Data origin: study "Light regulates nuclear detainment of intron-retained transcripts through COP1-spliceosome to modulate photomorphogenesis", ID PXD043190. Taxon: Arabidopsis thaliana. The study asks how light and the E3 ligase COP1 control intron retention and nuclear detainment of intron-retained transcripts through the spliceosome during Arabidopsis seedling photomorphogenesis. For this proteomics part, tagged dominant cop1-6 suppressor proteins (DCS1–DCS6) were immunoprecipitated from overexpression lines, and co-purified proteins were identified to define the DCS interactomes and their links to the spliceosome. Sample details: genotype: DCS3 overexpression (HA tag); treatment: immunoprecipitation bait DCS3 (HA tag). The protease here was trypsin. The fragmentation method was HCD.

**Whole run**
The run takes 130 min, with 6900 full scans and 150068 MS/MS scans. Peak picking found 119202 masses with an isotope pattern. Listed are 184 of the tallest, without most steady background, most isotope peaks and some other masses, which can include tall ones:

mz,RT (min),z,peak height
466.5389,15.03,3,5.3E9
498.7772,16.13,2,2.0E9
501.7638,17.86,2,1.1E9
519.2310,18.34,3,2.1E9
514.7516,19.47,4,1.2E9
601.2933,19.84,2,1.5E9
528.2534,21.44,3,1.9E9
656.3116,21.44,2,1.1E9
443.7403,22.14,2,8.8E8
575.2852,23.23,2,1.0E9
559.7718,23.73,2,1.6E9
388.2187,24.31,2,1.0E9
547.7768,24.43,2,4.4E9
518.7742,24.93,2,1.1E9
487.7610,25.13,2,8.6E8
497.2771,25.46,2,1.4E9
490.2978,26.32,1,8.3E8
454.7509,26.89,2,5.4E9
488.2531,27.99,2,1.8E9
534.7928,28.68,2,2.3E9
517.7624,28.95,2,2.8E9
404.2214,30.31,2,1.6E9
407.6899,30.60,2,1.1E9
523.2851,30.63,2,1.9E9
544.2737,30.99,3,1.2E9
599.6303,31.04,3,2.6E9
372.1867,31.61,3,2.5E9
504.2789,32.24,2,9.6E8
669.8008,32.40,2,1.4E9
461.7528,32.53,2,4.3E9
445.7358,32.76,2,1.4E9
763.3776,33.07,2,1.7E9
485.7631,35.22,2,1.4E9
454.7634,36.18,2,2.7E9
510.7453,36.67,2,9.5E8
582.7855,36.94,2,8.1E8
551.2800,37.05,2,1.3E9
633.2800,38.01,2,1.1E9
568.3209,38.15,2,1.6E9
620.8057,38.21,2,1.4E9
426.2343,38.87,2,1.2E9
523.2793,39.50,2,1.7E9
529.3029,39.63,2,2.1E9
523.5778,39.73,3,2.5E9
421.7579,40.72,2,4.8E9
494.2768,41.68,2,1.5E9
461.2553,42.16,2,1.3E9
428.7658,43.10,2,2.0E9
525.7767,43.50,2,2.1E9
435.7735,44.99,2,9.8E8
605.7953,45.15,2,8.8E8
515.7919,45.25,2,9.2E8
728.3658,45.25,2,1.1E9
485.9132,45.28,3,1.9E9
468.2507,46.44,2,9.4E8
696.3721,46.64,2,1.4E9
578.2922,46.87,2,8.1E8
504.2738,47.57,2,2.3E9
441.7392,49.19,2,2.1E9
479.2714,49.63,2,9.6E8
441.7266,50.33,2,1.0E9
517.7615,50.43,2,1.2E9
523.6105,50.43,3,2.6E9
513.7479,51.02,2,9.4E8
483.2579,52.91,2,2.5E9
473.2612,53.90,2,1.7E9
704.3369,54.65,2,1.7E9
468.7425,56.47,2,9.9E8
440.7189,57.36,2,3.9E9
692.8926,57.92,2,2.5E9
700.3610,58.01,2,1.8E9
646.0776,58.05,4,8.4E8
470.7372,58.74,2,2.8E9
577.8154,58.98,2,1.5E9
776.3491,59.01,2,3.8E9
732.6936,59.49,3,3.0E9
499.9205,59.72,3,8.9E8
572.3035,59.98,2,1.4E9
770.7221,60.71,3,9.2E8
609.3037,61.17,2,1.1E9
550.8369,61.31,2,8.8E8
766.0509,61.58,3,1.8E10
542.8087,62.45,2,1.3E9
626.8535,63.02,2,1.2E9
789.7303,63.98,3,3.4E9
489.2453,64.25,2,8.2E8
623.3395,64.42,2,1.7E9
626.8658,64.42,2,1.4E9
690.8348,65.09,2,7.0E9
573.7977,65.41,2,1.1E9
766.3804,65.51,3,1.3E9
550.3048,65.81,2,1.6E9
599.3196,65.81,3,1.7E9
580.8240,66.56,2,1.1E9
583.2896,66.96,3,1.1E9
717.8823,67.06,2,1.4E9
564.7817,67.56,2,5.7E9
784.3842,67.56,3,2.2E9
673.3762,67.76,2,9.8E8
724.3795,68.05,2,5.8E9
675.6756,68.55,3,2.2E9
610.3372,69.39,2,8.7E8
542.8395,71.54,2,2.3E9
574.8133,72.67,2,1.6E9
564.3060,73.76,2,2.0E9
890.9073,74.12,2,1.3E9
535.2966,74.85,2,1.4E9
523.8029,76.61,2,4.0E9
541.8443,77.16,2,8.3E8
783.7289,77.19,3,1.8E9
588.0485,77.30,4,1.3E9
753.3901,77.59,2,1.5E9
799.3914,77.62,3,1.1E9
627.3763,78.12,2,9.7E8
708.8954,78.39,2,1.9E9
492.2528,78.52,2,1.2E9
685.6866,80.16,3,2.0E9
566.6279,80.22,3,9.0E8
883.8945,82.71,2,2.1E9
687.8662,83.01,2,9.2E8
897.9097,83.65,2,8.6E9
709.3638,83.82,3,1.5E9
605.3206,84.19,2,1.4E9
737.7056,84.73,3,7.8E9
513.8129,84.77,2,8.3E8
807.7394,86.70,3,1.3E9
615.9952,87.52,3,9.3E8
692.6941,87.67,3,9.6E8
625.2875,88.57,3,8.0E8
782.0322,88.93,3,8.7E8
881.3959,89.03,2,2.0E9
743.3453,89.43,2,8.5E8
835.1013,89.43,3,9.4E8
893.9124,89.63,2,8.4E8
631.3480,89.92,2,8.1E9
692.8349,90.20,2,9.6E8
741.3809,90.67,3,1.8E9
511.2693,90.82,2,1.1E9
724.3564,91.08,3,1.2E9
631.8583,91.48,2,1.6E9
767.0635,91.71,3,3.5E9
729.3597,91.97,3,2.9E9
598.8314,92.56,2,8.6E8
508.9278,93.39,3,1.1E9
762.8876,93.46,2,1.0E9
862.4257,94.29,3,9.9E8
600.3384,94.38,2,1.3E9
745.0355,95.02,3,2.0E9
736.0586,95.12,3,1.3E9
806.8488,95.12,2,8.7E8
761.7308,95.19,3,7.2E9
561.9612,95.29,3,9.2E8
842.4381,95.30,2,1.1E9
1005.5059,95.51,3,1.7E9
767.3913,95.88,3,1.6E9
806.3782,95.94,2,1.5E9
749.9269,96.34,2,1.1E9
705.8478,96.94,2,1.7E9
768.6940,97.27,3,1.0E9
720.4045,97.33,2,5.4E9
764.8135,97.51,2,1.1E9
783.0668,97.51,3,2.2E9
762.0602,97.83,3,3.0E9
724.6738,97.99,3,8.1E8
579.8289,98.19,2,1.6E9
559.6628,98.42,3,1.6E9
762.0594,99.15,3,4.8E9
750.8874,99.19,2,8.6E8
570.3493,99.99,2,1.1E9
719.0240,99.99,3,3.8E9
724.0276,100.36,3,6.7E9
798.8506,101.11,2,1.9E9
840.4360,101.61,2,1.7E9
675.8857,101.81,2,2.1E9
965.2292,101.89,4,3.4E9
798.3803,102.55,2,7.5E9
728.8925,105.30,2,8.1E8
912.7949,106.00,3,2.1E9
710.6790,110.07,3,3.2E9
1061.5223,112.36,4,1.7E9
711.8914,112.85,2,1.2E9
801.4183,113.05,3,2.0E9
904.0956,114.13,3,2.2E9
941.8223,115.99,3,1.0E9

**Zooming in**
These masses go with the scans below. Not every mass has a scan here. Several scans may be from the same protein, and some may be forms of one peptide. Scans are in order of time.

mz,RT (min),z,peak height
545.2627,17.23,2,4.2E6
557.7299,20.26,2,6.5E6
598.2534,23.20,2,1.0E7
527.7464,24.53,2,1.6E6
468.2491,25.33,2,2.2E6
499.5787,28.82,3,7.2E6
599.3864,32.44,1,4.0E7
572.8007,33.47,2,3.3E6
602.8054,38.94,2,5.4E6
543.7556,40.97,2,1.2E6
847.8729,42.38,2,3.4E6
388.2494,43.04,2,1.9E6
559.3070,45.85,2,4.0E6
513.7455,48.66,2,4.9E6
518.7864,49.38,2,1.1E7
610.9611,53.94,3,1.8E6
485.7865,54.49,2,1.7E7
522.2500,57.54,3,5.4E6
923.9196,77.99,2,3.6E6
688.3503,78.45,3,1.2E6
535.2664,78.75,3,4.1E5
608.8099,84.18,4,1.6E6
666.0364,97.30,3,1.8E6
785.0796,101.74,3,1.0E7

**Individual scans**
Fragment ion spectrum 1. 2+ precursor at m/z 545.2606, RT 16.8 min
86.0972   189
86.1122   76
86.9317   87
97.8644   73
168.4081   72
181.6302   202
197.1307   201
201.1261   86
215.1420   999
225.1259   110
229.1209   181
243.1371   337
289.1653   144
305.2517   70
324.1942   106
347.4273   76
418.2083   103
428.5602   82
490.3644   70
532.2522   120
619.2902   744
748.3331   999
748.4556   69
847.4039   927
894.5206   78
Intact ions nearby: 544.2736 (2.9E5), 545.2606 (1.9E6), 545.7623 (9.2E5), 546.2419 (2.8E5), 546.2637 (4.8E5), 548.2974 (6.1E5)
Best hit: EIVESNENR
Assignment confidence: 99%
Protein: Histidine--tRNA ligase, cytoplasmic (At3g02760, F4IYF8)
Peaks accounted for:
86.0972 → imm L/I
201.1261 → int. VE-CO
215.1420 → a2
225.1259 → b2-H2O
229.1209 → int. VE
243.1371 → b2
289.1653 → y2
324.1942 → b3-H2O
418.2083 → y3
532.2522 → y4
619.2902 → y5
748.3331 → y6
847.4039 → y7

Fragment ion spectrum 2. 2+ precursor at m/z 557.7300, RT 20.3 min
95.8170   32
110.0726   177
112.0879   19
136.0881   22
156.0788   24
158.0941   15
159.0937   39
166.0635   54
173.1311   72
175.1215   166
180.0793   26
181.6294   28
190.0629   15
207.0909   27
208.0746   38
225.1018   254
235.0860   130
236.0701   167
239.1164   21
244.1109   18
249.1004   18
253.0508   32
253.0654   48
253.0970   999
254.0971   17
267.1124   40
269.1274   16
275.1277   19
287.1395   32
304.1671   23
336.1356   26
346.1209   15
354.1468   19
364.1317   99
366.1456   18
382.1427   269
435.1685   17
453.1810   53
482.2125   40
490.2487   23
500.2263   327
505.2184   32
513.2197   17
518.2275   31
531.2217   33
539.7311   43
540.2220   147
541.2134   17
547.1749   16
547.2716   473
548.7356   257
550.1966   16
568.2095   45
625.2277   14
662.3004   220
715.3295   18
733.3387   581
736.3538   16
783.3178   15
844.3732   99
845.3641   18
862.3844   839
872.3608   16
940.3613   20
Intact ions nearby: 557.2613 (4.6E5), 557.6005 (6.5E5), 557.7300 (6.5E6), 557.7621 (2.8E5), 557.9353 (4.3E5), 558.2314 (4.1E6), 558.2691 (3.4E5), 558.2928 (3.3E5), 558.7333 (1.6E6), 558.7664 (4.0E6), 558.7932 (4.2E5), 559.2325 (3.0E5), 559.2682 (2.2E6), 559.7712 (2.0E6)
Best hit: DHEADGWER
Assignment confidence: 99%
Protein: Zinc finger CCCH domain-containing protein 4 (At1g07360, Q9LNV5) (or a close relative)
Peaks accounted for:
110.0726 → imm H
112.0879 → imm R-NH3
158.0941 → y1-NH3
159.0937 → imm W
175.1215 → y1
225.1018 → a2
235.0860 → b2-H2O
239.1164 → int. HE-CO
244.1109 → int. GW
249.1004 → int. HE-H2O
253.0970 → b2
267.1124 → int. HE
287.1395 → y2-NH3
304.1671 → y2
354.1468 → a3
364.1317 → b3-H2O
382.1427 → b3
435.1685 → b4-H2O
453.1810 → b4
490.2487 → y3
500.2263 → y8++
547.2716 → y4
548.7356 → precursor-H2O++
550.1966 → b5-H2O
568.2095 → b5
625.2277 → b6
662.3004 → y5
715.3295 → y6-H2O
733.3387 → y6
844.3732 → y7-H2O
845.3641 → y7-NH3
862.3844 → y7
940.3613 → b8

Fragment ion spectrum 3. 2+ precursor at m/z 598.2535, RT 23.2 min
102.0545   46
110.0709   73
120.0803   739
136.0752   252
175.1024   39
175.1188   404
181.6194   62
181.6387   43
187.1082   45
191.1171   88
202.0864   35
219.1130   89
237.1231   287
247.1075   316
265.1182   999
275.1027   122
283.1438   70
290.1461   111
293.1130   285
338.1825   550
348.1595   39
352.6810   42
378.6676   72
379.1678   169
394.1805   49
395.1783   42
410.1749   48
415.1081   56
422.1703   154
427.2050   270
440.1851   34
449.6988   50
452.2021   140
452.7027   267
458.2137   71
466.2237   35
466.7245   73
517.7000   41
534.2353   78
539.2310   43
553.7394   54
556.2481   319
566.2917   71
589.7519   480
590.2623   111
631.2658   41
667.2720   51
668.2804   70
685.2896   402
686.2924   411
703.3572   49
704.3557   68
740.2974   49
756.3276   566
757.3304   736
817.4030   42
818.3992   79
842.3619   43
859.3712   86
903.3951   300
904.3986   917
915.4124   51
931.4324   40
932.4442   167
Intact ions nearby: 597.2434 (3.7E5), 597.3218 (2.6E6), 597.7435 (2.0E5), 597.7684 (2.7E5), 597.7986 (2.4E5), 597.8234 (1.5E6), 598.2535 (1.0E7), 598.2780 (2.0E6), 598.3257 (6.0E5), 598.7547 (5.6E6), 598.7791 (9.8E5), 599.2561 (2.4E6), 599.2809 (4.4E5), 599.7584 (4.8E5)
Best hit: EYFAEEHDR
Assignment confidence: 99%
Protein: Zinc finger CCCH domain-containing protein 4 (At1g07360, Q9LNV5)
Peaks accounted for:
102.0545 → a1
110.0709 → imm H
120.0803 → imm F
136.0752 → imm Y
175.1188 → y1
191.1171 → int. FA-CO
219.1130 → int. FA
265.1182 → a2
275.1027 → b2-H2O
290.1461 → y2
293.1130 → b2
378.6676 → y6++
410.1749 → y3-NH3
422.1703 → b3-H2O
427.2050 → y3
440.1851 → b3
452.2021 → y7++
556.2481 → y4
685.2896 → y5
756.3276 → y6
903.3951 → y7

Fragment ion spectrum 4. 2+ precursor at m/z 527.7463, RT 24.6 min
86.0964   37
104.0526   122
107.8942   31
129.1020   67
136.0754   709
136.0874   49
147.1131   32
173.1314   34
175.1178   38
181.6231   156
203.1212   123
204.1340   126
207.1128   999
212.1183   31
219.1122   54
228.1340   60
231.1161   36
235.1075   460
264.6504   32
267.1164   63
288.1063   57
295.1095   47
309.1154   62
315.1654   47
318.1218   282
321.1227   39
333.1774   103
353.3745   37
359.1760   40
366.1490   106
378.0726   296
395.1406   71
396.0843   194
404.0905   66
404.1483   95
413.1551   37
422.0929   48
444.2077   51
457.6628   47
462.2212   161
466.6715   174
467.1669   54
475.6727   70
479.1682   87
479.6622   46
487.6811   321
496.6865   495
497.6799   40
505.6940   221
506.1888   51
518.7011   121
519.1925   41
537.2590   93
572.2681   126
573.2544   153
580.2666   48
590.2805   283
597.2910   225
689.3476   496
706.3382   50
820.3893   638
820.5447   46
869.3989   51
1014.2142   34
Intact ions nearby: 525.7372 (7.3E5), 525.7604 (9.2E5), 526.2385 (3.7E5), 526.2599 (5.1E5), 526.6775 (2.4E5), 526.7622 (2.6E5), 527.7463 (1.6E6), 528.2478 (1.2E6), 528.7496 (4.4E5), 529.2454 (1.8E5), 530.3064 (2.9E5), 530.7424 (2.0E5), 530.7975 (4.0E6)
Best hit: AYMVQEEGK
Assignment confidence: 99%
Protein: COX assembly mitochondrial protein (At5g16060, Q9LFR9)
Peaks accounted for:
104.0526 → imm M
129.1020 → y1-H2O
136.0754 → imm Y
147.1131 → y1
203.1212 → int. MV-CO
204.1340 → y2
207.1128 → a2
228.1340 → int. VQ
231.1161 → int. MV
235.1075 → b2
267.1164 → int. YM-CO
295.1095 → int. YM
315.1654 → y3-H2O
333.1774 → y3
359.1760 → int. MVQ
366.1490 → b3
444.2077 → y4-H2O
462.2212 → y4
572.2681 → y5-H2O
573.2544 → y5-NH3
590.2805 → y5
689.3476 → y6
820.3893 → y7

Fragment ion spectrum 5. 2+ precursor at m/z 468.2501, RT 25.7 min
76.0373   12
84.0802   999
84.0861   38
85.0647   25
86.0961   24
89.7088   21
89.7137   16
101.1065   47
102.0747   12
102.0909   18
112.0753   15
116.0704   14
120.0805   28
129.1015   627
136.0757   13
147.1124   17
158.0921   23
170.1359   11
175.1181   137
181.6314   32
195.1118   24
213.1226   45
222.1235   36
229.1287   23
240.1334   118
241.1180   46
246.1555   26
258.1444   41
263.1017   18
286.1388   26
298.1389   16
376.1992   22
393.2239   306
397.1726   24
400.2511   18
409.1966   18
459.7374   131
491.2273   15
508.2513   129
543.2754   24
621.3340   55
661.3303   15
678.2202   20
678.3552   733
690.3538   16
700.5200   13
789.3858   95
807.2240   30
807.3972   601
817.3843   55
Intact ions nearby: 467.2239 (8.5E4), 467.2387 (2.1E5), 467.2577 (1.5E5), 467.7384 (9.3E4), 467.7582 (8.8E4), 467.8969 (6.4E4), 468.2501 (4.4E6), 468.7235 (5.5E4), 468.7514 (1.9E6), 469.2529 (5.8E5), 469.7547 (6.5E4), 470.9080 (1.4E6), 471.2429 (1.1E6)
Best hit: KEGIDFAR
Assignment confidence: 99%
Protein: Ras-related protein RABC1 (RABC1, O23657)
Peaks accounted for:
84.0802 → imm K-NH3
86.0961 → imm L/I
101.1065 → a1
120.0805 → imm F
158.0921 → y1-NH3
175.1181 → y1
229.1287 → y2-NH3
240.1334 → b2-H2O
241.1180 → b2-NH3
246.1555 → y2
258.1444 → b2
263.1017 → int. DF
286.1388 → int. GID
298.1389 → b3-NH3
376.1992 → y3-NH3
393.2239 → y3
459.7374 → precursor-NH3++
491.2273 → y4-NH3
508.2513 → y4
543.2754 → b5
621.3340 → y5
661.3303 → y6-NH3
678.3552 → y6
789.3858 → y7-H2O
807.3972 → y7

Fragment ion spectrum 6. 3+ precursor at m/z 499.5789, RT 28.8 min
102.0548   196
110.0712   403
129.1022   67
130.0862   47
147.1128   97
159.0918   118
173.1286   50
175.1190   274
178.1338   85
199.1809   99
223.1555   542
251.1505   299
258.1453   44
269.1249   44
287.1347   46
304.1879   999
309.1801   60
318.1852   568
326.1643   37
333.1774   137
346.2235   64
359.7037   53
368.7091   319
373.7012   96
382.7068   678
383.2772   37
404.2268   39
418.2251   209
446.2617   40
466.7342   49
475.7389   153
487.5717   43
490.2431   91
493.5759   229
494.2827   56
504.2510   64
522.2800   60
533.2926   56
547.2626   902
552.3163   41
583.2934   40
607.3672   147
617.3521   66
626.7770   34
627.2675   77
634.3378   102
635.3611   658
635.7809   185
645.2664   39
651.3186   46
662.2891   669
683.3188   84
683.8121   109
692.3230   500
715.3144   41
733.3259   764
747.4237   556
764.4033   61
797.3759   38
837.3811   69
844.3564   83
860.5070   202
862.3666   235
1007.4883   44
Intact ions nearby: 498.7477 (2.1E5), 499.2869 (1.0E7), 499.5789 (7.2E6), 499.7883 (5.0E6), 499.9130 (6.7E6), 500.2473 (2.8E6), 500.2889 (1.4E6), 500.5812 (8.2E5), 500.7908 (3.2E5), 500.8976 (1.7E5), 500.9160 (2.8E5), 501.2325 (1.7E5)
Against scan 2, this peptide measures about 382.27 Da heavier. Recurring here: that scan's y1, y3, y4, y5, y6 and y7. Moved by the same mass: that scan's b2 to 635.3611 (b5 here), b3 to 764.4033 (b6 here), b6 to 1007.4883 (b9 here).
Best hit: ILRDHEADGWER
Assignment confidence: 99%
Protein: Zinc finger CCCH domain-containing protein 4 (At1g07360, Q9LNV5) (or a close relative)
Peaks accounted for:
102.0548 → imm E
110.0712 → imm H
159.0918 → imm W
175.1190 → y1
199.1809 → a2
287.1347 → y2-NH3
309.1801 → b5-H2O++
318.1852 → b5++
373.7012 → b6-H2O++
382.7068 → b6++
383.2772 → b3
418.2251 → b7++
466.7342 → b8-H2O++
475.7389 → b8++
490.2431 → y3
493.5759 → precursor-H2O+++
504.2510 → b9++
522.2800 → int. LRDH
547.2626 → y4
607.3672 → a5
617.3521 → b5-H2O
626.7770 → y10-H2O++
627.2675 → y10-NH3++
635.3611 → b5
635.7809 → y10++
645.2664 → y5-NH3
662.2891 → y5
683.3188 → y11-H2O++
683.8121 → y11-NH3++
692.3230 → y11++
715.3144 → y6-H2O
733.3259 → y6
764.4033 → b6
844.3564 → y7-H2O
862.3666 → y7
1007.4883 → b9
Likely interfering peptide: HILTSIGEK [z=2] - y1 147.1128, b2 251.1505, y3 333.1774, y4 446.2617, y5 533.2926, b5 552.3163, y6 634.3378, y7 747.4237, y8 860.5070

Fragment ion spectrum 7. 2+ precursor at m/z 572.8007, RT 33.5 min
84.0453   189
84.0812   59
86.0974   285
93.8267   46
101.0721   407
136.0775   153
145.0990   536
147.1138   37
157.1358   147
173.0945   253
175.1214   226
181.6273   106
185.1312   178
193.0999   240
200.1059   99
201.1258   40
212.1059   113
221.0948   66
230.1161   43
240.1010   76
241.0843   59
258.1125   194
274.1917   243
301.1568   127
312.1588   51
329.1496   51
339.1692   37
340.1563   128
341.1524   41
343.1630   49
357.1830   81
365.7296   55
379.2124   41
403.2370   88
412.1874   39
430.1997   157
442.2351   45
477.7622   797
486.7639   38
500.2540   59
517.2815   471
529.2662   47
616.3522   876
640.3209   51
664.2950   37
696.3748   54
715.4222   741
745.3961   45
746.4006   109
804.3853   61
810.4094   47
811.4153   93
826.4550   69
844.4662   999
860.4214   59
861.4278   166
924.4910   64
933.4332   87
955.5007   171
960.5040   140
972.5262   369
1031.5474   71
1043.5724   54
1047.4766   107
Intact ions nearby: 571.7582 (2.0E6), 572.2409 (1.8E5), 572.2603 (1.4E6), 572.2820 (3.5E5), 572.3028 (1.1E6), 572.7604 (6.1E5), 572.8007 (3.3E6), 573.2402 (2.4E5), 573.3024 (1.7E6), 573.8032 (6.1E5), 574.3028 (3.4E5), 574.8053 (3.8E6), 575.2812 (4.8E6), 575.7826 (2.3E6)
Best hit: TAQEVVNEVR
Assignment confidence: 99%
Protein: Pyrophosphate-energized membrane proton pump 2 (AVPL1, Q56ZN6) (or a close relative)
Peaks accounted for:
84.0453 → imm E-H2O
101.0721 → imm Q
145.0990 → a2
173.0945 → b2
175.1214 → y1
200.1059 → int. AQ
230.1161 → int. QE-CO
240.1010 → int. QE-H2O
258.1125 → int. QE
274.1917 → y2
301.1568 → b3
329.1496 → int. AQE
339.1692 → int. QEV-H2O
357.1830 → int. QEV
403.2370 → y3
412.1874 → b4-H2O
430.1997 → b4
442.2351 → int. EVVN
477.7622 → y8-H2O++
486.7639 → y8++
500.2540 → y4-NH3
517.2815 → y4
529.2662 → b5
616.3522 → y5
715.4222 → y6
826.4550 → y7-H2O
844.4662 → y7
955.5007 → y8-NH3
972.5262 → y8
1043.5724 → y9

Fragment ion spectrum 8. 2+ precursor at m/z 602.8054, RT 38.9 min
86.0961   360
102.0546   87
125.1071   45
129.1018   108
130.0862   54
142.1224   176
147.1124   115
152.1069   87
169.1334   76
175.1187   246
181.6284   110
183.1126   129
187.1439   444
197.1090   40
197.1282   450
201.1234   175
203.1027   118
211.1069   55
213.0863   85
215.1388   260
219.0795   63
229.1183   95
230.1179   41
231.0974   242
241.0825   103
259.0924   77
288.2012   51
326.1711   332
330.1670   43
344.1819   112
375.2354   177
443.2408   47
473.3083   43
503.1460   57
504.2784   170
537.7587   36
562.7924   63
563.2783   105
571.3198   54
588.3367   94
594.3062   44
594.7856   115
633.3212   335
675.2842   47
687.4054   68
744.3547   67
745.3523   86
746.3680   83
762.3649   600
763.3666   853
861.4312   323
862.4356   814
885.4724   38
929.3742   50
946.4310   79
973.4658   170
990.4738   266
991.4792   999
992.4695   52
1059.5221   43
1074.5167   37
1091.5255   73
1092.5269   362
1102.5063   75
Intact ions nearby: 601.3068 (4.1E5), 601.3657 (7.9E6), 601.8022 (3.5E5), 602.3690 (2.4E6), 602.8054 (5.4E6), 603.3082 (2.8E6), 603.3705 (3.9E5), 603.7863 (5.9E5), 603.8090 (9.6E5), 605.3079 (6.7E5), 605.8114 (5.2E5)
Best hit: LTEVEEESIR
Assignment confidence: 99%
Protein: Clp protease adapter protein ClpF, chloroplastic (CLPF, Q67Y99)
Peaks accounted for:
86.0961 → imm L/I
102.0546 → imm E
175.1187 → y1
183.1126 → int. SI-H2O
187.1439 → a2
197.1282 → b2-H2O
201.1234 → int. SI
203.1027 → int. TE-CO
211.1069 → int. EV-H2O
213.0863 → int. TE-H2O
215.1388 → b2
229.1183 → int. EV
231.0974 → int. TE
241.0825 → int. EE-H2O
259.0924 → int. EE
288.2012 → y2
326.1711 → b3-H2O
330.1670 → int. TEV
344.1819 → b3
375.2354 → y3
504.2784 → y4
633.3212 → y5
744.3547 → y6-H2O
762.3649 → y6
861.4312 → y7
990.4738 → y8
1091.5255 → y9

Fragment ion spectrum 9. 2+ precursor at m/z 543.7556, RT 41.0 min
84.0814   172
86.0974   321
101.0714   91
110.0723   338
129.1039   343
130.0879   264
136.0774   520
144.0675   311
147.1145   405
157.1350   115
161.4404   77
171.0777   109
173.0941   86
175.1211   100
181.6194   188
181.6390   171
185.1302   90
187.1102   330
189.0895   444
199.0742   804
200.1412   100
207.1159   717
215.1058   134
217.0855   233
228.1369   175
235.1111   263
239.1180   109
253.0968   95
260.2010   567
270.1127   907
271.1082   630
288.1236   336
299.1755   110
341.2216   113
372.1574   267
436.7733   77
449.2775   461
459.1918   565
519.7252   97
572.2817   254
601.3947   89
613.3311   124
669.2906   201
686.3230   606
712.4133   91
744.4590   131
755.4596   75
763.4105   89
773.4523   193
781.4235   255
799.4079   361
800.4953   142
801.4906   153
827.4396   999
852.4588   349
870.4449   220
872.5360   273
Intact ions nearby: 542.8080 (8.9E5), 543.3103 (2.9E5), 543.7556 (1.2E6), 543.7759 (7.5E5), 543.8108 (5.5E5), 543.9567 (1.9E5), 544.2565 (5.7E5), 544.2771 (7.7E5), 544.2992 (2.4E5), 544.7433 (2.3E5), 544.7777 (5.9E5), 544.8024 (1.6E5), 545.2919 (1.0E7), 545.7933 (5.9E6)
Best hit: DTALNISTHD
Assignment confidence: 99%
Protein: Zinc finger CCCH domain-containing protein 4 (At1g07360, Q9LNV5) (or a close relative)
Peaks accounted for:
86.0974 → imm L/I
110.0723 → imm H
189.0895 → a2
199.0742 → b2-H2O
217.0855 → b2
253.0968 → y2-H2O
270.1127 → b3-H2O
271.1082 → y2
288.1236 → b3
299.1755 → int. ALN
341.2216 → int. LNI
372.1574 → y3
459.1918 → y4
572.2817 → y5
669.2906 → y6-NH3
686.3230 → y6
799.4079 → y7
870.4449 → y8

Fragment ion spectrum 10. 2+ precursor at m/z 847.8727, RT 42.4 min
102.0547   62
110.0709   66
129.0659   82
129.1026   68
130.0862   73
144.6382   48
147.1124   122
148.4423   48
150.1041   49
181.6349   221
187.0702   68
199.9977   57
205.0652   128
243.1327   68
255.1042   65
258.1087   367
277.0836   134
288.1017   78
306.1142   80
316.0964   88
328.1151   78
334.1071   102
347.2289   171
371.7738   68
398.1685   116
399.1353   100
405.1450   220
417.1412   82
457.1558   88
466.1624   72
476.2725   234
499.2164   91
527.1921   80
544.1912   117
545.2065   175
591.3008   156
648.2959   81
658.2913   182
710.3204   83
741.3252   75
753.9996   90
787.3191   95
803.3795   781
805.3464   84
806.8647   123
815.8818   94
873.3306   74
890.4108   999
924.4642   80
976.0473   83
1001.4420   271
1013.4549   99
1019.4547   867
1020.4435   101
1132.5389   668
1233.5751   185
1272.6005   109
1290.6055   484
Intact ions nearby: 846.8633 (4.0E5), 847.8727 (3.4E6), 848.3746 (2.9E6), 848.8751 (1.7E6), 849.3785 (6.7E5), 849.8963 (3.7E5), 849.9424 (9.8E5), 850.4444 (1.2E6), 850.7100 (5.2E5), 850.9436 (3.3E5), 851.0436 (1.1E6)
Best hit: AGEM[+15.9949]GTLESPDDESIK
Assignment confidence: 99%
Protein: Zinc finger CCCH domain-containing protein 4 (At1g07360, Q9LNV5)
Peaks accounted for:
102.0547 → imm E
129.0659 → b2
129.1026 → y1-H2O
130.0862 → y1-NH3
147.1124 → y1
187.0702 → int. GE
205.0652 → int. M[+15.9949]G
243.1327 → int. LE
258.1087 → b3
277.0836 → int. EM[+15.9949]
288.1017 → int. M[+15.9949]GT-H2O
306.1142 → int. M[+15.9949]GT
316.0964 → int. GEM[+15.9949]-H2O
328.1151 → int. PDD
334.1071 → int. GEM[+15.9949]
347.2289 → y3
398.1685 → b5-CH4SO
405.1450 → b4
457.1558 → int. PDDE
476.2725 → y4
499.2164 → b6-CH4SO
544.1912 → int. PDDES
545.2065 → b6-H2O
591.3008 → y5
658.2913 → b7-H2O
710.3204 → y13-H2O++
803.3795 → y7
805.3464 → b8
815.8818 → precursor-CH4SO++
890.4108 → y8
1001.4420 → y9-H2O
1019.4547 → y9
1132.5389 → y10
1233.5751 → y11
1272.6005 → y12-H2O
1290.6055 → y12

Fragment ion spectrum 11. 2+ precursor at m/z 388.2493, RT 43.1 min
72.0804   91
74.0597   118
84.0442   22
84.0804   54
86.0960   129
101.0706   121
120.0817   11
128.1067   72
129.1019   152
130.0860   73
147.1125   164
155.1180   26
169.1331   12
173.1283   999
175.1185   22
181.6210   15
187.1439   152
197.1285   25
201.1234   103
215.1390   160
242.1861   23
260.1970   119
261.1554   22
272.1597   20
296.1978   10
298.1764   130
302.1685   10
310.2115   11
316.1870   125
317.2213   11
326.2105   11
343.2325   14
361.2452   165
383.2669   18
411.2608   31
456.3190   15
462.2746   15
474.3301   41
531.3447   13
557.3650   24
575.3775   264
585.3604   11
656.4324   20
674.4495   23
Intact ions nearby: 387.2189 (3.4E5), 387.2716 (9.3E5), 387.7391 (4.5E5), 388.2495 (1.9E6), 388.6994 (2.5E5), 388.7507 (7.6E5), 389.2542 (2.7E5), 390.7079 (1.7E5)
Best hit: TVTLTLK
Assignment confidence: 95%
Protein: Phosphoglucan phosphatase DSP4, chloroplastic (DSP4, Q9FEB5)
Peaks accounted for:
72.0804 → imm V
74.0597 → a1
84.0804 → imm K-NH3
86.0960 → imm L/I
129.1019 → y1-H2O
130.0860 → y1-NH3
147.1125 → y1
173.1283 → a2
187.1439 → int. TL-CO
197.1285 → int. TL-H2O
201.1234 → b2
215.1390 → int. TL
242.1861 → y2-H2O
260.1970 → y2
298.1764 → int. TLT-H2O
302.1685 → b3
316.1870 → int. TLT
343.2325 → y3-H2O
361.2452 → y3
456.3190 → y4-H2O
474.3301 → y4
557.3650 → y5-H2O
575.3775 → y5
656.4324 → y6-H2O
674.4495 → y6

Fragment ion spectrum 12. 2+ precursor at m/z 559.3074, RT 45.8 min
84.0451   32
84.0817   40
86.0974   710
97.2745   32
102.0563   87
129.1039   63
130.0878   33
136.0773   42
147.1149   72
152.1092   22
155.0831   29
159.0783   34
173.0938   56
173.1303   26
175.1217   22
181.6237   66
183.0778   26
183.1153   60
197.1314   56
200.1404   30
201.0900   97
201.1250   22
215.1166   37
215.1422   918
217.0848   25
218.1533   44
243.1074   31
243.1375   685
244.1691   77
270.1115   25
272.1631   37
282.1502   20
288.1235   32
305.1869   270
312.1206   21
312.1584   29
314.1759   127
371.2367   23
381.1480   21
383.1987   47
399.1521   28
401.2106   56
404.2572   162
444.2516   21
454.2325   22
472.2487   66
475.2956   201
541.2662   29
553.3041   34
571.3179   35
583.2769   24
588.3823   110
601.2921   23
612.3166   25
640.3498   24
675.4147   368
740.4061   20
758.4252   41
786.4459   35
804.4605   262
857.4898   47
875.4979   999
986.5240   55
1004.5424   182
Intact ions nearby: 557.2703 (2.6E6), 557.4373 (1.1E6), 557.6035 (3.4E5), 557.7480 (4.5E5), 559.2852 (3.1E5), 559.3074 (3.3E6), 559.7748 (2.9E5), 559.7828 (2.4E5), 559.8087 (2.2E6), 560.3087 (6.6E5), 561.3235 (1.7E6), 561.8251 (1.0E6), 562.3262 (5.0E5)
Best hit: LEAESLAVSAK
Assignment confidence: 99%
Protein: Clp protease adapter protein ClpF, chloroplastic (CLPF, Q67Y99)
Peaks accounted for:
84.0451 → imm E-H2O
84.0817 → imm K-NH3
86.0974 → imm L/I
102.0563 → imm E
129.1039 → y1-H2O
130.0878 → y1-NH3
147.1149 → y1
159.0783 → int. SA
173.0938 → int. EA-CO
183.0778 → int. EA-H2O
201.0900 → int. EA
201.1250 → y2-NH3
215.1422 → a2
217.0848 → int. ES
218.1533 → y2
243.1375 → b2
270.1115 → int. AES-H2O
272.1631 → int. SLA
288.1235 → int. AES
305.1869 → y3
314.1759 → b3
371.2367 → int. SLAV
401.2106 → int. AESL
404.2572 → y4
475.2956 → y5
588.3823 → y6
675.4147 → y7
786.4459 → y8-H2O
804.4605 → y8
857.4898 → y9-H2O
875.4979 → y9
986.5240 → y10-H2O
1004.5424 → y10

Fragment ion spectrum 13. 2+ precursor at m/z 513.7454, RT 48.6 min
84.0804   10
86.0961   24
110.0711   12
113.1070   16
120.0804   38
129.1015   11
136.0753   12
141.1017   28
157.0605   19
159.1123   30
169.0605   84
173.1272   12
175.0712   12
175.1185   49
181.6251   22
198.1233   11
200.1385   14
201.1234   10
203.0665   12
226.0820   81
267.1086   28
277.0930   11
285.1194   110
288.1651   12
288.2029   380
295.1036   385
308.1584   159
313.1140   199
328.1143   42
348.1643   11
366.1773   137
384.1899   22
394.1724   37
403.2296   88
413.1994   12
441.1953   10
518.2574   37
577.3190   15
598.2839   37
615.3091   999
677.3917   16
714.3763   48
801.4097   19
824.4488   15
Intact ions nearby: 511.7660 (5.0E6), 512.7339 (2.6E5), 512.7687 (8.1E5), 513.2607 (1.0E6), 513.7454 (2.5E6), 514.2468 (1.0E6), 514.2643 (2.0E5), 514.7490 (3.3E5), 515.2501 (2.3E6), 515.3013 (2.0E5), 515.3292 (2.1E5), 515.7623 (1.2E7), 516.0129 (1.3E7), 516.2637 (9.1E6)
Best hit: no reliable match

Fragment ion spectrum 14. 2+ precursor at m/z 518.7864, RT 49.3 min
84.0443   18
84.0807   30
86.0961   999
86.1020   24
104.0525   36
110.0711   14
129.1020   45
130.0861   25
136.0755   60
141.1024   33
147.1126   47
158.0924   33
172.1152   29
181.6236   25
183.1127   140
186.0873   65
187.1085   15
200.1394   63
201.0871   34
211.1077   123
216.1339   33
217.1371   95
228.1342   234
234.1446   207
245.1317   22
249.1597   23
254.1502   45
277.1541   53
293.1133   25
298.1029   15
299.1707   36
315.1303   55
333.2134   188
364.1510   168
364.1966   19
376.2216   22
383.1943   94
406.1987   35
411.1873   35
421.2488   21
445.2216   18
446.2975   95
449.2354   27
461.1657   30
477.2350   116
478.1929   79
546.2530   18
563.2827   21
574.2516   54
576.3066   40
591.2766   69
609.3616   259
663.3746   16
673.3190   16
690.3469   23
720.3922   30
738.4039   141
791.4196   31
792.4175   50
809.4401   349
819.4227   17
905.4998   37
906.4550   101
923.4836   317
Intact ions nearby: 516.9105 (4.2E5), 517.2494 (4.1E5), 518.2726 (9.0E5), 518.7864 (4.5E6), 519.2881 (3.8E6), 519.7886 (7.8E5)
Best hit: INAEYLVSK
Assignment confidence: 99%
Protein: Histidine--tRNA ligase, cytoplasmic (At3g02760, F4IYF8)
Peaks accounted for:
84.0443 → imm E-H2O
84.0807 → imm K-NH3
86.0961 → imm L/I
129.1020 → y1-H2O
130.0861 → y1-NH3
136.0755 → imm Y
147.1126 → y1
158.0924 → int. NA-CO
186.0873 → int. NA
187.1085 → int. VS
200.1394 → a2
201.0871 → int. AE
211.1077 → b2-NH3
216.1339 → y2-H2O
228.1342 → b2
234.1446 → y2
249.1597 → int. YL-CO
277.1541 → int. YL
293.1133 → int. EY
299.1707 → b3
315.1303 → int. NAE
333.2134 → y3
364.1510 → int. AEY
376.2216 → int. YLV
406.1987 → int. EYL
411.1873 → b4-NH3
446.2975 → y4
477.2350 → int. AEYL
478.1929 → int. NAEY
563.2827 → a5
574.2516 → b5-NH3
591.2766 → b5
609.3616 → y5
720.3922 → y6-H2O
738.4039 → y6
792.4175 → y7-NH3
809.4401 → y7
906.4550 → y8-NH3
923.4836 → y8

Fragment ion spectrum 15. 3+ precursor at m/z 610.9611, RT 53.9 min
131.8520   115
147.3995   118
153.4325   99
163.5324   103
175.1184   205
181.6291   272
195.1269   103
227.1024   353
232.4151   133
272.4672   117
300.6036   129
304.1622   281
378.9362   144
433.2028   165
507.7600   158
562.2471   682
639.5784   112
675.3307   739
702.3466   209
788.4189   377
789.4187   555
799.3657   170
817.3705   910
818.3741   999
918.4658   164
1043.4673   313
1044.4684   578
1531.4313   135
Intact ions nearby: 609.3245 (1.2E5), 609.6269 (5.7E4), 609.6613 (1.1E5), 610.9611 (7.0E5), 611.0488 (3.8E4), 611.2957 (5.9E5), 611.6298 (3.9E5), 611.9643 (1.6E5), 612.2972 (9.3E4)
Best hit: ERLSSEDPELLEEER
Assignment confidence: 99%
Protein: Phosphoglucan phosphatase DSP4, chloroplastic (DSP4, Q9FEB5)
Peaks accounted for:
175.1184 → y1
227.1024 → int. PE
304.1622 → y2
433.2028 → y3
507.7600 → y8++
562.2471 → y4
675.3307 → y5
702.3466 → b6
788.4189 → y6
799.3657 → b7-H2O
817.3705 → b7
1043.4673 → b9

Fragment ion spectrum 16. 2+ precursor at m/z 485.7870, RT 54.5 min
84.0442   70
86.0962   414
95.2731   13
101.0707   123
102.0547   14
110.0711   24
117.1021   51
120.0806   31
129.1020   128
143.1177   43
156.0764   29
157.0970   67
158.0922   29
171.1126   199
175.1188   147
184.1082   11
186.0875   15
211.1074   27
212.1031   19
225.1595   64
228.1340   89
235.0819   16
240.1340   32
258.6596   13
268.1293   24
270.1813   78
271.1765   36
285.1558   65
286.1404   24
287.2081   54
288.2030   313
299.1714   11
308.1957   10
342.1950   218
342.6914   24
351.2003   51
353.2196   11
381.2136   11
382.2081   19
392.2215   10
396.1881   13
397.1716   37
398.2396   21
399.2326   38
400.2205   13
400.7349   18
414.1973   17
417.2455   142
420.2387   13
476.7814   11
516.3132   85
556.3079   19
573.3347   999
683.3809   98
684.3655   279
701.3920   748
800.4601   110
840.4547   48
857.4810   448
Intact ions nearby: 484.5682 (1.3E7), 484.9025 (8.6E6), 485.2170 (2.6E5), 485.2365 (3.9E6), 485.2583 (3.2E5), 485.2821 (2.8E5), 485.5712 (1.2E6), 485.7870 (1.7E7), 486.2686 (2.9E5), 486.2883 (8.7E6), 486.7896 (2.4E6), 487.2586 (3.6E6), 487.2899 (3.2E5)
Best hit: LGVQGVEIR
Assignment confidence: 99%
Protein: Probable pyridoxal 5'-phosphate synthase subunit PDX2 (PDX2, Q8LAD0)
Peaks accounted for:
84.0442 → imm E-H2O
86.0962 → imm L/I
101.0707 → imm Q
102.0547 → imm E
129.1020 → int. GV-CO
143.1177 → a2
157.0970 → int. GV
158.0922 → y1-NH3
171.1126 → b2
175.1188 → y1
186.0875 → int. QG
228.1340 → int. VQ
258.6596 → y4++
268.1293 → int. GVE-H2O
270.1813 → b3
271.1765 → y2-NH3
285.1558 → int. GVQ
286.1404 → int. GVE
288.2030 → y2
342.1950 → y6-H2O++
351.2003 → y6++
381.2136 → b4-NH3
392.2215 → y7-NH3++
398.2396 → b4
399.2326 → y3-H2O
400.2205 → y3-NH3
400.7349 → y7++
414.1973 → int. QGVE
417.2455 → y3
420.2387 → y8-H2O++
476.7814 → precursor-H2O++
516.3132 → y4
556.3079 → y5-NH3
573.3347 → y5
684.3655 → y6-NH3
701.3920 → y6
800.4601 → y7
840.4547 → y8-NH3
857.4810 → y8

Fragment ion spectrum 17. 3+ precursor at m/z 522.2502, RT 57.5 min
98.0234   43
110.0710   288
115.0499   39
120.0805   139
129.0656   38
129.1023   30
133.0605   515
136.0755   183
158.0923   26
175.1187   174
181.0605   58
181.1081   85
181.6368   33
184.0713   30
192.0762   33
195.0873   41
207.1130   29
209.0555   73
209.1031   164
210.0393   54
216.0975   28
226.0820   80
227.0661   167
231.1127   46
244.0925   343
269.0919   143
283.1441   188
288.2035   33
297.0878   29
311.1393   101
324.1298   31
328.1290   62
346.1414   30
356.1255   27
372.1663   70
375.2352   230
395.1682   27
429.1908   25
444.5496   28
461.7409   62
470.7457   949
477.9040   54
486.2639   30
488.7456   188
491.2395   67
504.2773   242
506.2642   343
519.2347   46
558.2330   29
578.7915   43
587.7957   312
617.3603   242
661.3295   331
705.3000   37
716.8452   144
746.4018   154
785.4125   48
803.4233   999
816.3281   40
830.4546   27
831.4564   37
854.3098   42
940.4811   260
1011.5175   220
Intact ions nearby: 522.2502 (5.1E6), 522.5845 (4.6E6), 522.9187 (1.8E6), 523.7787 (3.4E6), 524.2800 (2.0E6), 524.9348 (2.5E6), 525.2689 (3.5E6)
Best hit: DQFYAHGEIESIR
Assignment confidence: 99%
Protein: Zinc finger CCCH domain-containing protein 4 (At1g07360, Q9LNV5) (or a close relative)
Peaks accounted for:
110.0710 → imm H
120.0805 → imm F
136.0755 → imm Y
158.0923 → y1-NH3
175.1187 → y1
181.1081 → int. AH-CO
195.0873 → int. HG
209.1031 → int. AH
216.0975 → a2
226.0820 → b2-H2O
227.0661 → b2-NH3
244.0925 → b2
283.1441 → int. FY-CO
288.2035 → y2
311.1393 → int. FY
324.1298 → int. HGE
372.1663 → int. YAH
375.2352 → y3
395.1682 → int. AHGE
429.1908 → int. YAHG
461.7409 → y8-H2O++
470.7457 → y8++
486.2639 → y4-H2O
504.2773 → y4
506.2642 → y9++
519.2347 → int. FYAH
578.7915 → y10-H2O++
587.7957 → y10++
617.3603 → y5
661.3295 → y11++
716.8452 → y12-NH3++
746.4018 → y6
785.4125 → y7-H2O
803.4233 → y7
940.4811 → y8
1011.5175 → y9

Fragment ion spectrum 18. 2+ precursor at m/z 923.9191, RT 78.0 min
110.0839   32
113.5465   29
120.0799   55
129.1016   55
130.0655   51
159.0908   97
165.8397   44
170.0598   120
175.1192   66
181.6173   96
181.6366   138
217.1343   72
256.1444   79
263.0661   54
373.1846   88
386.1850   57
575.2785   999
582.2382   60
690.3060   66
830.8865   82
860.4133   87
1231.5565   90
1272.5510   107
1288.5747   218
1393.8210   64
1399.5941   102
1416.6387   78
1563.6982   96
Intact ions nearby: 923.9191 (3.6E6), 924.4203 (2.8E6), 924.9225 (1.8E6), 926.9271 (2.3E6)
Best hit: WPFQGGGEQGLDPSSER
Assignment confidence: 99%
Protein: Clp protease adapter protein ClpF, chloroplastic (CLPF, Q67Y99)
Peaks accounted for:
120.0799 → imm F
159.0908 → imm W
175.1192 → y1
256.1444 → a2
373.1846 → y3-H2O
575.2785 → y5
690.3060 → y6
830.8865 → y16++
860.4133 → y8
1231.5565 → y12
1288.5747 → y13
1416.6387 → y14
1563.6982 → y15

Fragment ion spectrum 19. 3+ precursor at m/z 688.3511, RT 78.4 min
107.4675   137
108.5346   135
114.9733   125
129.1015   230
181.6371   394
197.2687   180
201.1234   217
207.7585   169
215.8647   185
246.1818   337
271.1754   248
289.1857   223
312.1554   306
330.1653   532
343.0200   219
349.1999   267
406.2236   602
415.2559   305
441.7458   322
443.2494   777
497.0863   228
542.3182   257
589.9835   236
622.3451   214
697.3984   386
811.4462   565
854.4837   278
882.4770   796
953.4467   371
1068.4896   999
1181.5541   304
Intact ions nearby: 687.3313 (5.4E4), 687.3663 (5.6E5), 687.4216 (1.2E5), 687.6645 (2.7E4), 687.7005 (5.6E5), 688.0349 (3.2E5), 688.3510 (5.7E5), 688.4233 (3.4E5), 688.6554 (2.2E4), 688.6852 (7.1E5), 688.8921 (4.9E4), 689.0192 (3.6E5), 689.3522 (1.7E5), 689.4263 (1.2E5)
Best hit: LRADLQNAIDSEDYGLAAK
Assignment confidence: 90%
Protein: Clp protease adapter protein ClpF, chloroplastic (CLPF, Q67Y99)
Peaks accounted for:
129.1015 → y1-H2O
201.1234 → y2-NH3
271.1754 → y3-H2O
289.1857 → y3
349.1999 → b6++
406.2236 → b7++
441.7458 → b8++
622.3451 → y6
697.3984 → b6
811.4462 → b7
854.4837 → a8
882.4770 → b8
953.4467 → y9
1068.4896 → y10
1181.5541 → y11

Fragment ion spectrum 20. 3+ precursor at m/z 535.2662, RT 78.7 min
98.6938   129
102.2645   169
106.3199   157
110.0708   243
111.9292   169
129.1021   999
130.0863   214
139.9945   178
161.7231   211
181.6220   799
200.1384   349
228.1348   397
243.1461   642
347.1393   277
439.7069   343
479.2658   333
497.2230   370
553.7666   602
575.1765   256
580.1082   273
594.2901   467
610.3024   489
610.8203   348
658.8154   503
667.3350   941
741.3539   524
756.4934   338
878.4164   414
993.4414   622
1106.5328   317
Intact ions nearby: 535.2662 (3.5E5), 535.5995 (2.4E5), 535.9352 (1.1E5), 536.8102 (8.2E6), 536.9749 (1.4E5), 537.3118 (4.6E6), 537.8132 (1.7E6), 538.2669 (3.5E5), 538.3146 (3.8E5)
Best hit: unidentified

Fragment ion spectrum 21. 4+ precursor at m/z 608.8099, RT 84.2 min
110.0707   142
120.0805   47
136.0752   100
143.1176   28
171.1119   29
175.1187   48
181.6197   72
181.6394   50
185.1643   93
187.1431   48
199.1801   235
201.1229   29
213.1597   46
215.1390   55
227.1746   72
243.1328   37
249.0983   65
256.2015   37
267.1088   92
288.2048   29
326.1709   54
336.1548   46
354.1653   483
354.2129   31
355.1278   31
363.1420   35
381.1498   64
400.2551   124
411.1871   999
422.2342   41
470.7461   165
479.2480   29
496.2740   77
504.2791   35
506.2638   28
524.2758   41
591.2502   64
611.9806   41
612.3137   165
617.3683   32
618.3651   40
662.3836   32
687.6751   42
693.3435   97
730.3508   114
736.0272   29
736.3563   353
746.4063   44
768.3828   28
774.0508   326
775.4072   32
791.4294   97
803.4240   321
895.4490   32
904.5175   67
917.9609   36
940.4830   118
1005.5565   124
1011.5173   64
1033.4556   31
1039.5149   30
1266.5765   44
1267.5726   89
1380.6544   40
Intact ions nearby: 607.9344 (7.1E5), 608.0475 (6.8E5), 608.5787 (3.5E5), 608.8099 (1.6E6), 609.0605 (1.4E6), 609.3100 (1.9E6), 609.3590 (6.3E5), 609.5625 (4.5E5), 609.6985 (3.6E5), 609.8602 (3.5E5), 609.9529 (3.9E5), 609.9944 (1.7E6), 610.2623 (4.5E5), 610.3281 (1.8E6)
Relative to scan 17, this peptide measures about 867.48 Da heavier. Shared peaks include that scan's y4, y5, y6, y7, y8, y8++, y9 and y9++.
Best hit: ILEQDIRDQFYAHGEIESIR
Assignment confidence: 99%
Protein: Zinc finger CCCH domain-containing protein 4 (At1g07360, Q9LNV5)
Peaks accounted for:
110.0707 → imm H
120.0805 → imm F
136.0752 → imm Y
175.1187 → y1
199.1801 → a2
227.1746 → b2
288.2048 → y2
470.7461 → y8++
504.2791 → y4
506.2638 → y9++
611.9806 → y15+++
617.3683 → y5
736.0272 → y18+++
746.4063 → y6
803.4240 → y7
940.4830 → y8
1011.5173 → y9

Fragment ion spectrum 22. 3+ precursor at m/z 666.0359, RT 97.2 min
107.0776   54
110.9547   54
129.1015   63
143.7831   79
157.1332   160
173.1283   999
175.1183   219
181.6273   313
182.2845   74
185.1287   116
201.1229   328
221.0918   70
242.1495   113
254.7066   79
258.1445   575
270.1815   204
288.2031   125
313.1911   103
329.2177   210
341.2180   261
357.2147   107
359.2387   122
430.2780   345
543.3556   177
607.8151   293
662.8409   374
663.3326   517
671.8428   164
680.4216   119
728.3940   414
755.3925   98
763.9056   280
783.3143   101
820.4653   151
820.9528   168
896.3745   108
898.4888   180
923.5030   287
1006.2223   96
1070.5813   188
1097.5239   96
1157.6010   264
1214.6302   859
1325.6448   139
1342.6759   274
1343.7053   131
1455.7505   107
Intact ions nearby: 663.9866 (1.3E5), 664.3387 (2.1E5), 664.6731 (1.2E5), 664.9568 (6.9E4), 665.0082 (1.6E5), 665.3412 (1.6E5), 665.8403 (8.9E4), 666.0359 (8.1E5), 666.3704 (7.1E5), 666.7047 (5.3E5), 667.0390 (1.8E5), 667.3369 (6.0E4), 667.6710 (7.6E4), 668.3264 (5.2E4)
Best hit: TVGVLALQGSFNEHIAALR
Assignment confidence: 99%
Protein: Probable pyridoxal 5'-phosphate synthase subunit PDX2 (PDX2, Q8LAD0)
Peaks accounted for:
157.1332 → int. LA-CO
173.1283 → a2
175.1183 → y1
185.1287 → int. LA
201.1229 → b2
242.1495 → int. LQ
258.1445 → b3
270.1815 → int. GVL
288.2031 → y2
329.2177 → a4
341.2180 → int. GVLA
357.2147 → b4
359.2387 → y3
430.2780 → y4
543.3556 → y5
607.8151 → y11++
662.8409 → y12-H2O++
663.3326 → y12-NH3++
671.8428 → y12++
680.4216 → y6
728.3940 → y13++
755.3925 → y14-NH3++
763.9056 → y14++
820.4653 → y15++
898.4888 → y17++
923.5030 → y8
1070.5813 → y9
1157.6010 → y10
1214.6302 → y11
1325.6448 → y12-NH3
1342.6759 → y12
1455.7505 → y13

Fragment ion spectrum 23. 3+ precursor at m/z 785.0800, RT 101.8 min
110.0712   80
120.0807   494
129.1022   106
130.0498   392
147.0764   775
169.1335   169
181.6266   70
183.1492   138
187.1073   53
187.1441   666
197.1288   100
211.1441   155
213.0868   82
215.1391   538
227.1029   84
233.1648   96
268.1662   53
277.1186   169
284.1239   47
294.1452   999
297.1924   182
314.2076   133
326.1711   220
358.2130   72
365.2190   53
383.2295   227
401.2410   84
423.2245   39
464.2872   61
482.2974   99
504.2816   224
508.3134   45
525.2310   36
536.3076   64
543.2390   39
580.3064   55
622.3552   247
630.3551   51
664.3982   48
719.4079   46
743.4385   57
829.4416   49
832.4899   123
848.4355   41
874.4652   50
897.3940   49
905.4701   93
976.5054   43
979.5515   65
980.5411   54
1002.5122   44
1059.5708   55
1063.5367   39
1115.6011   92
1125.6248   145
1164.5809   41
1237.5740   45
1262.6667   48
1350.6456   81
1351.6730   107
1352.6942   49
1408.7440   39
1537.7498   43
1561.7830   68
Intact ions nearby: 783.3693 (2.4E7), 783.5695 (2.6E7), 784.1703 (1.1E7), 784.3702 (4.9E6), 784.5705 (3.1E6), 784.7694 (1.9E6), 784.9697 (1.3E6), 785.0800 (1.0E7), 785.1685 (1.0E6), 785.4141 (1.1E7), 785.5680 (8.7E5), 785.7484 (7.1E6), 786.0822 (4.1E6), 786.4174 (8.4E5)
Best hit: TIVSVGETSAGPEPAKPDLPIFQ
Assignment confidence: 99%
Protein: Probable pyridoxal 5'-phosphate synthase subunit PDX2 (PDX2, Q8LAD0)
Peaks accounted for:
120.0807 → imm F
130.0498 → y1-NH3
147.0764 → y1
183.1492 → int. LP-CO
187.1073 → int. VS
187.1441 → a2
197.1288 → b2-H2O
211.1441 → int. LP
213.0868 → int. PD
215.1391 → b2
227.1029 → int. PE
277.1186 → y2-NH3
284.1239 → int. GPE
294.1452 → y2
297.1924 → int. PAK
314.2076 → b3
326.1711 → int. PDL
358.2130 → int. PIF
383.2295 → b4-H2O
401.2410 → b4
423.2245 → int. PDLP
482.2974 → b5-H2O
504.2816 → y4
536.3076 → int. PDLPI
622.3552 → int. PAKPDL
829.4416 → y7
1002.5122 → b11
1125.6248 → y10
1408.7440 → y13

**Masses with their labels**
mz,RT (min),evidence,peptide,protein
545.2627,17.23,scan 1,EIVESNENR,At3g02760
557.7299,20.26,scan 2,DHEADGWER,At1g07360 (or a close relative)
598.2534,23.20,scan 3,EYFAEEHDR,At1g07360
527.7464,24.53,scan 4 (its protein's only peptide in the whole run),AYMVQEEGK,COX assembly mitochondrial protein (Q9LFR9) (rests on one peptide)
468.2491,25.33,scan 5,KEGIDFAR,RABC1
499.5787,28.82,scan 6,ILRDHEADGWER,At1g07360 (or a close relative)
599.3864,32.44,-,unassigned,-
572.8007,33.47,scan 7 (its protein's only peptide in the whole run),TAQEVVNEVR,AVPL1 (or a close relative) (rests on one peptide)
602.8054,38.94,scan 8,LTEVEEESIR,CLPF
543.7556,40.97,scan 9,DTALNISTHD,At1g07360 (or a close relative)
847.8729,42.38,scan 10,AGEM[+15.9949]GTLESPDDESIK,At1g07360
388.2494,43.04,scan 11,TVTLTLK,DSP4
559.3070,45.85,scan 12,LEAESLAVSAK,CLPF
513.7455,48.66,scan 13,unassigned,-
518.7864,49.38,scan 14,INAEYLVSK,At3g02760
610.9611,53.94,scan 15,ERLSSEDPELLEEER,DSP4
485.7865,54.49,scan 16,LGVQGVEIR,PDX2
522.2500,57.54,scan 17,DQFYAHGEIESIR,At1g07360 (or a close relative)
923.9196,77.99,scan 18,WPFQGGGEQGLDPSSER,CLPF
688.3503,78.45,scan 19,LRADLQNAIDSEDYGLAAK,CLPF
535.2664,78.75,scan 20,unassigned,-
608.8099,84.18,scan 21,ILEQDIRDQFYAHGEIESIR,At1g07360
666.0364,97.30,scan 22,TVGVLALQGSFNEHIAALR,PDX2
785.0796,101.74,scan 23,TIVSVGETSAGPEPAKPDLPIFQ,PDX2

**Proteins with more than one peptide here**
- Scans 1 and 14: 2 peptides of Histidine--tRNA ligase, cytoplasmic (At3g02760, F4IYF8). These scans cover residues 435-443 and 815-823 of its 883 residues.
- Scans 2, 3, 6, 9, 10, 17 and 21: 7 peptides of Zinc finger CCCH domain-containing protein 4 (At1g07360, Q9LNV5). These scans cover residues 5-16, 97-106, 116-124, 213-228 and 239-258 of its 481 residues. 4 of the peptides could also come from a close relative.
- Scans 8, 12, 18 and 19: 4 peptides of Clp protease adapter protein ClpF, chloroplastic (CLPF, Q67Y99). These scans cover residues 70-86, 126-135, 159-177 and 185-195 of its 330 residues.
- Scans 11 and 15: 2 peptides of Phosphoglucan phosphatase DSP4, chloroplastic (DSP4, Q9FEB5). These scans cover residues 256-262 and 350-364 of its 379 residues.
- Scans 16, 22 and 23: 3 peptides of Probable pyridoxal 5'-phosphate synthase subunit PDX2 (PDX2, Q8LAD0). These scans cover residues 2-20, 22-30 and 233-255 of its 255 residues.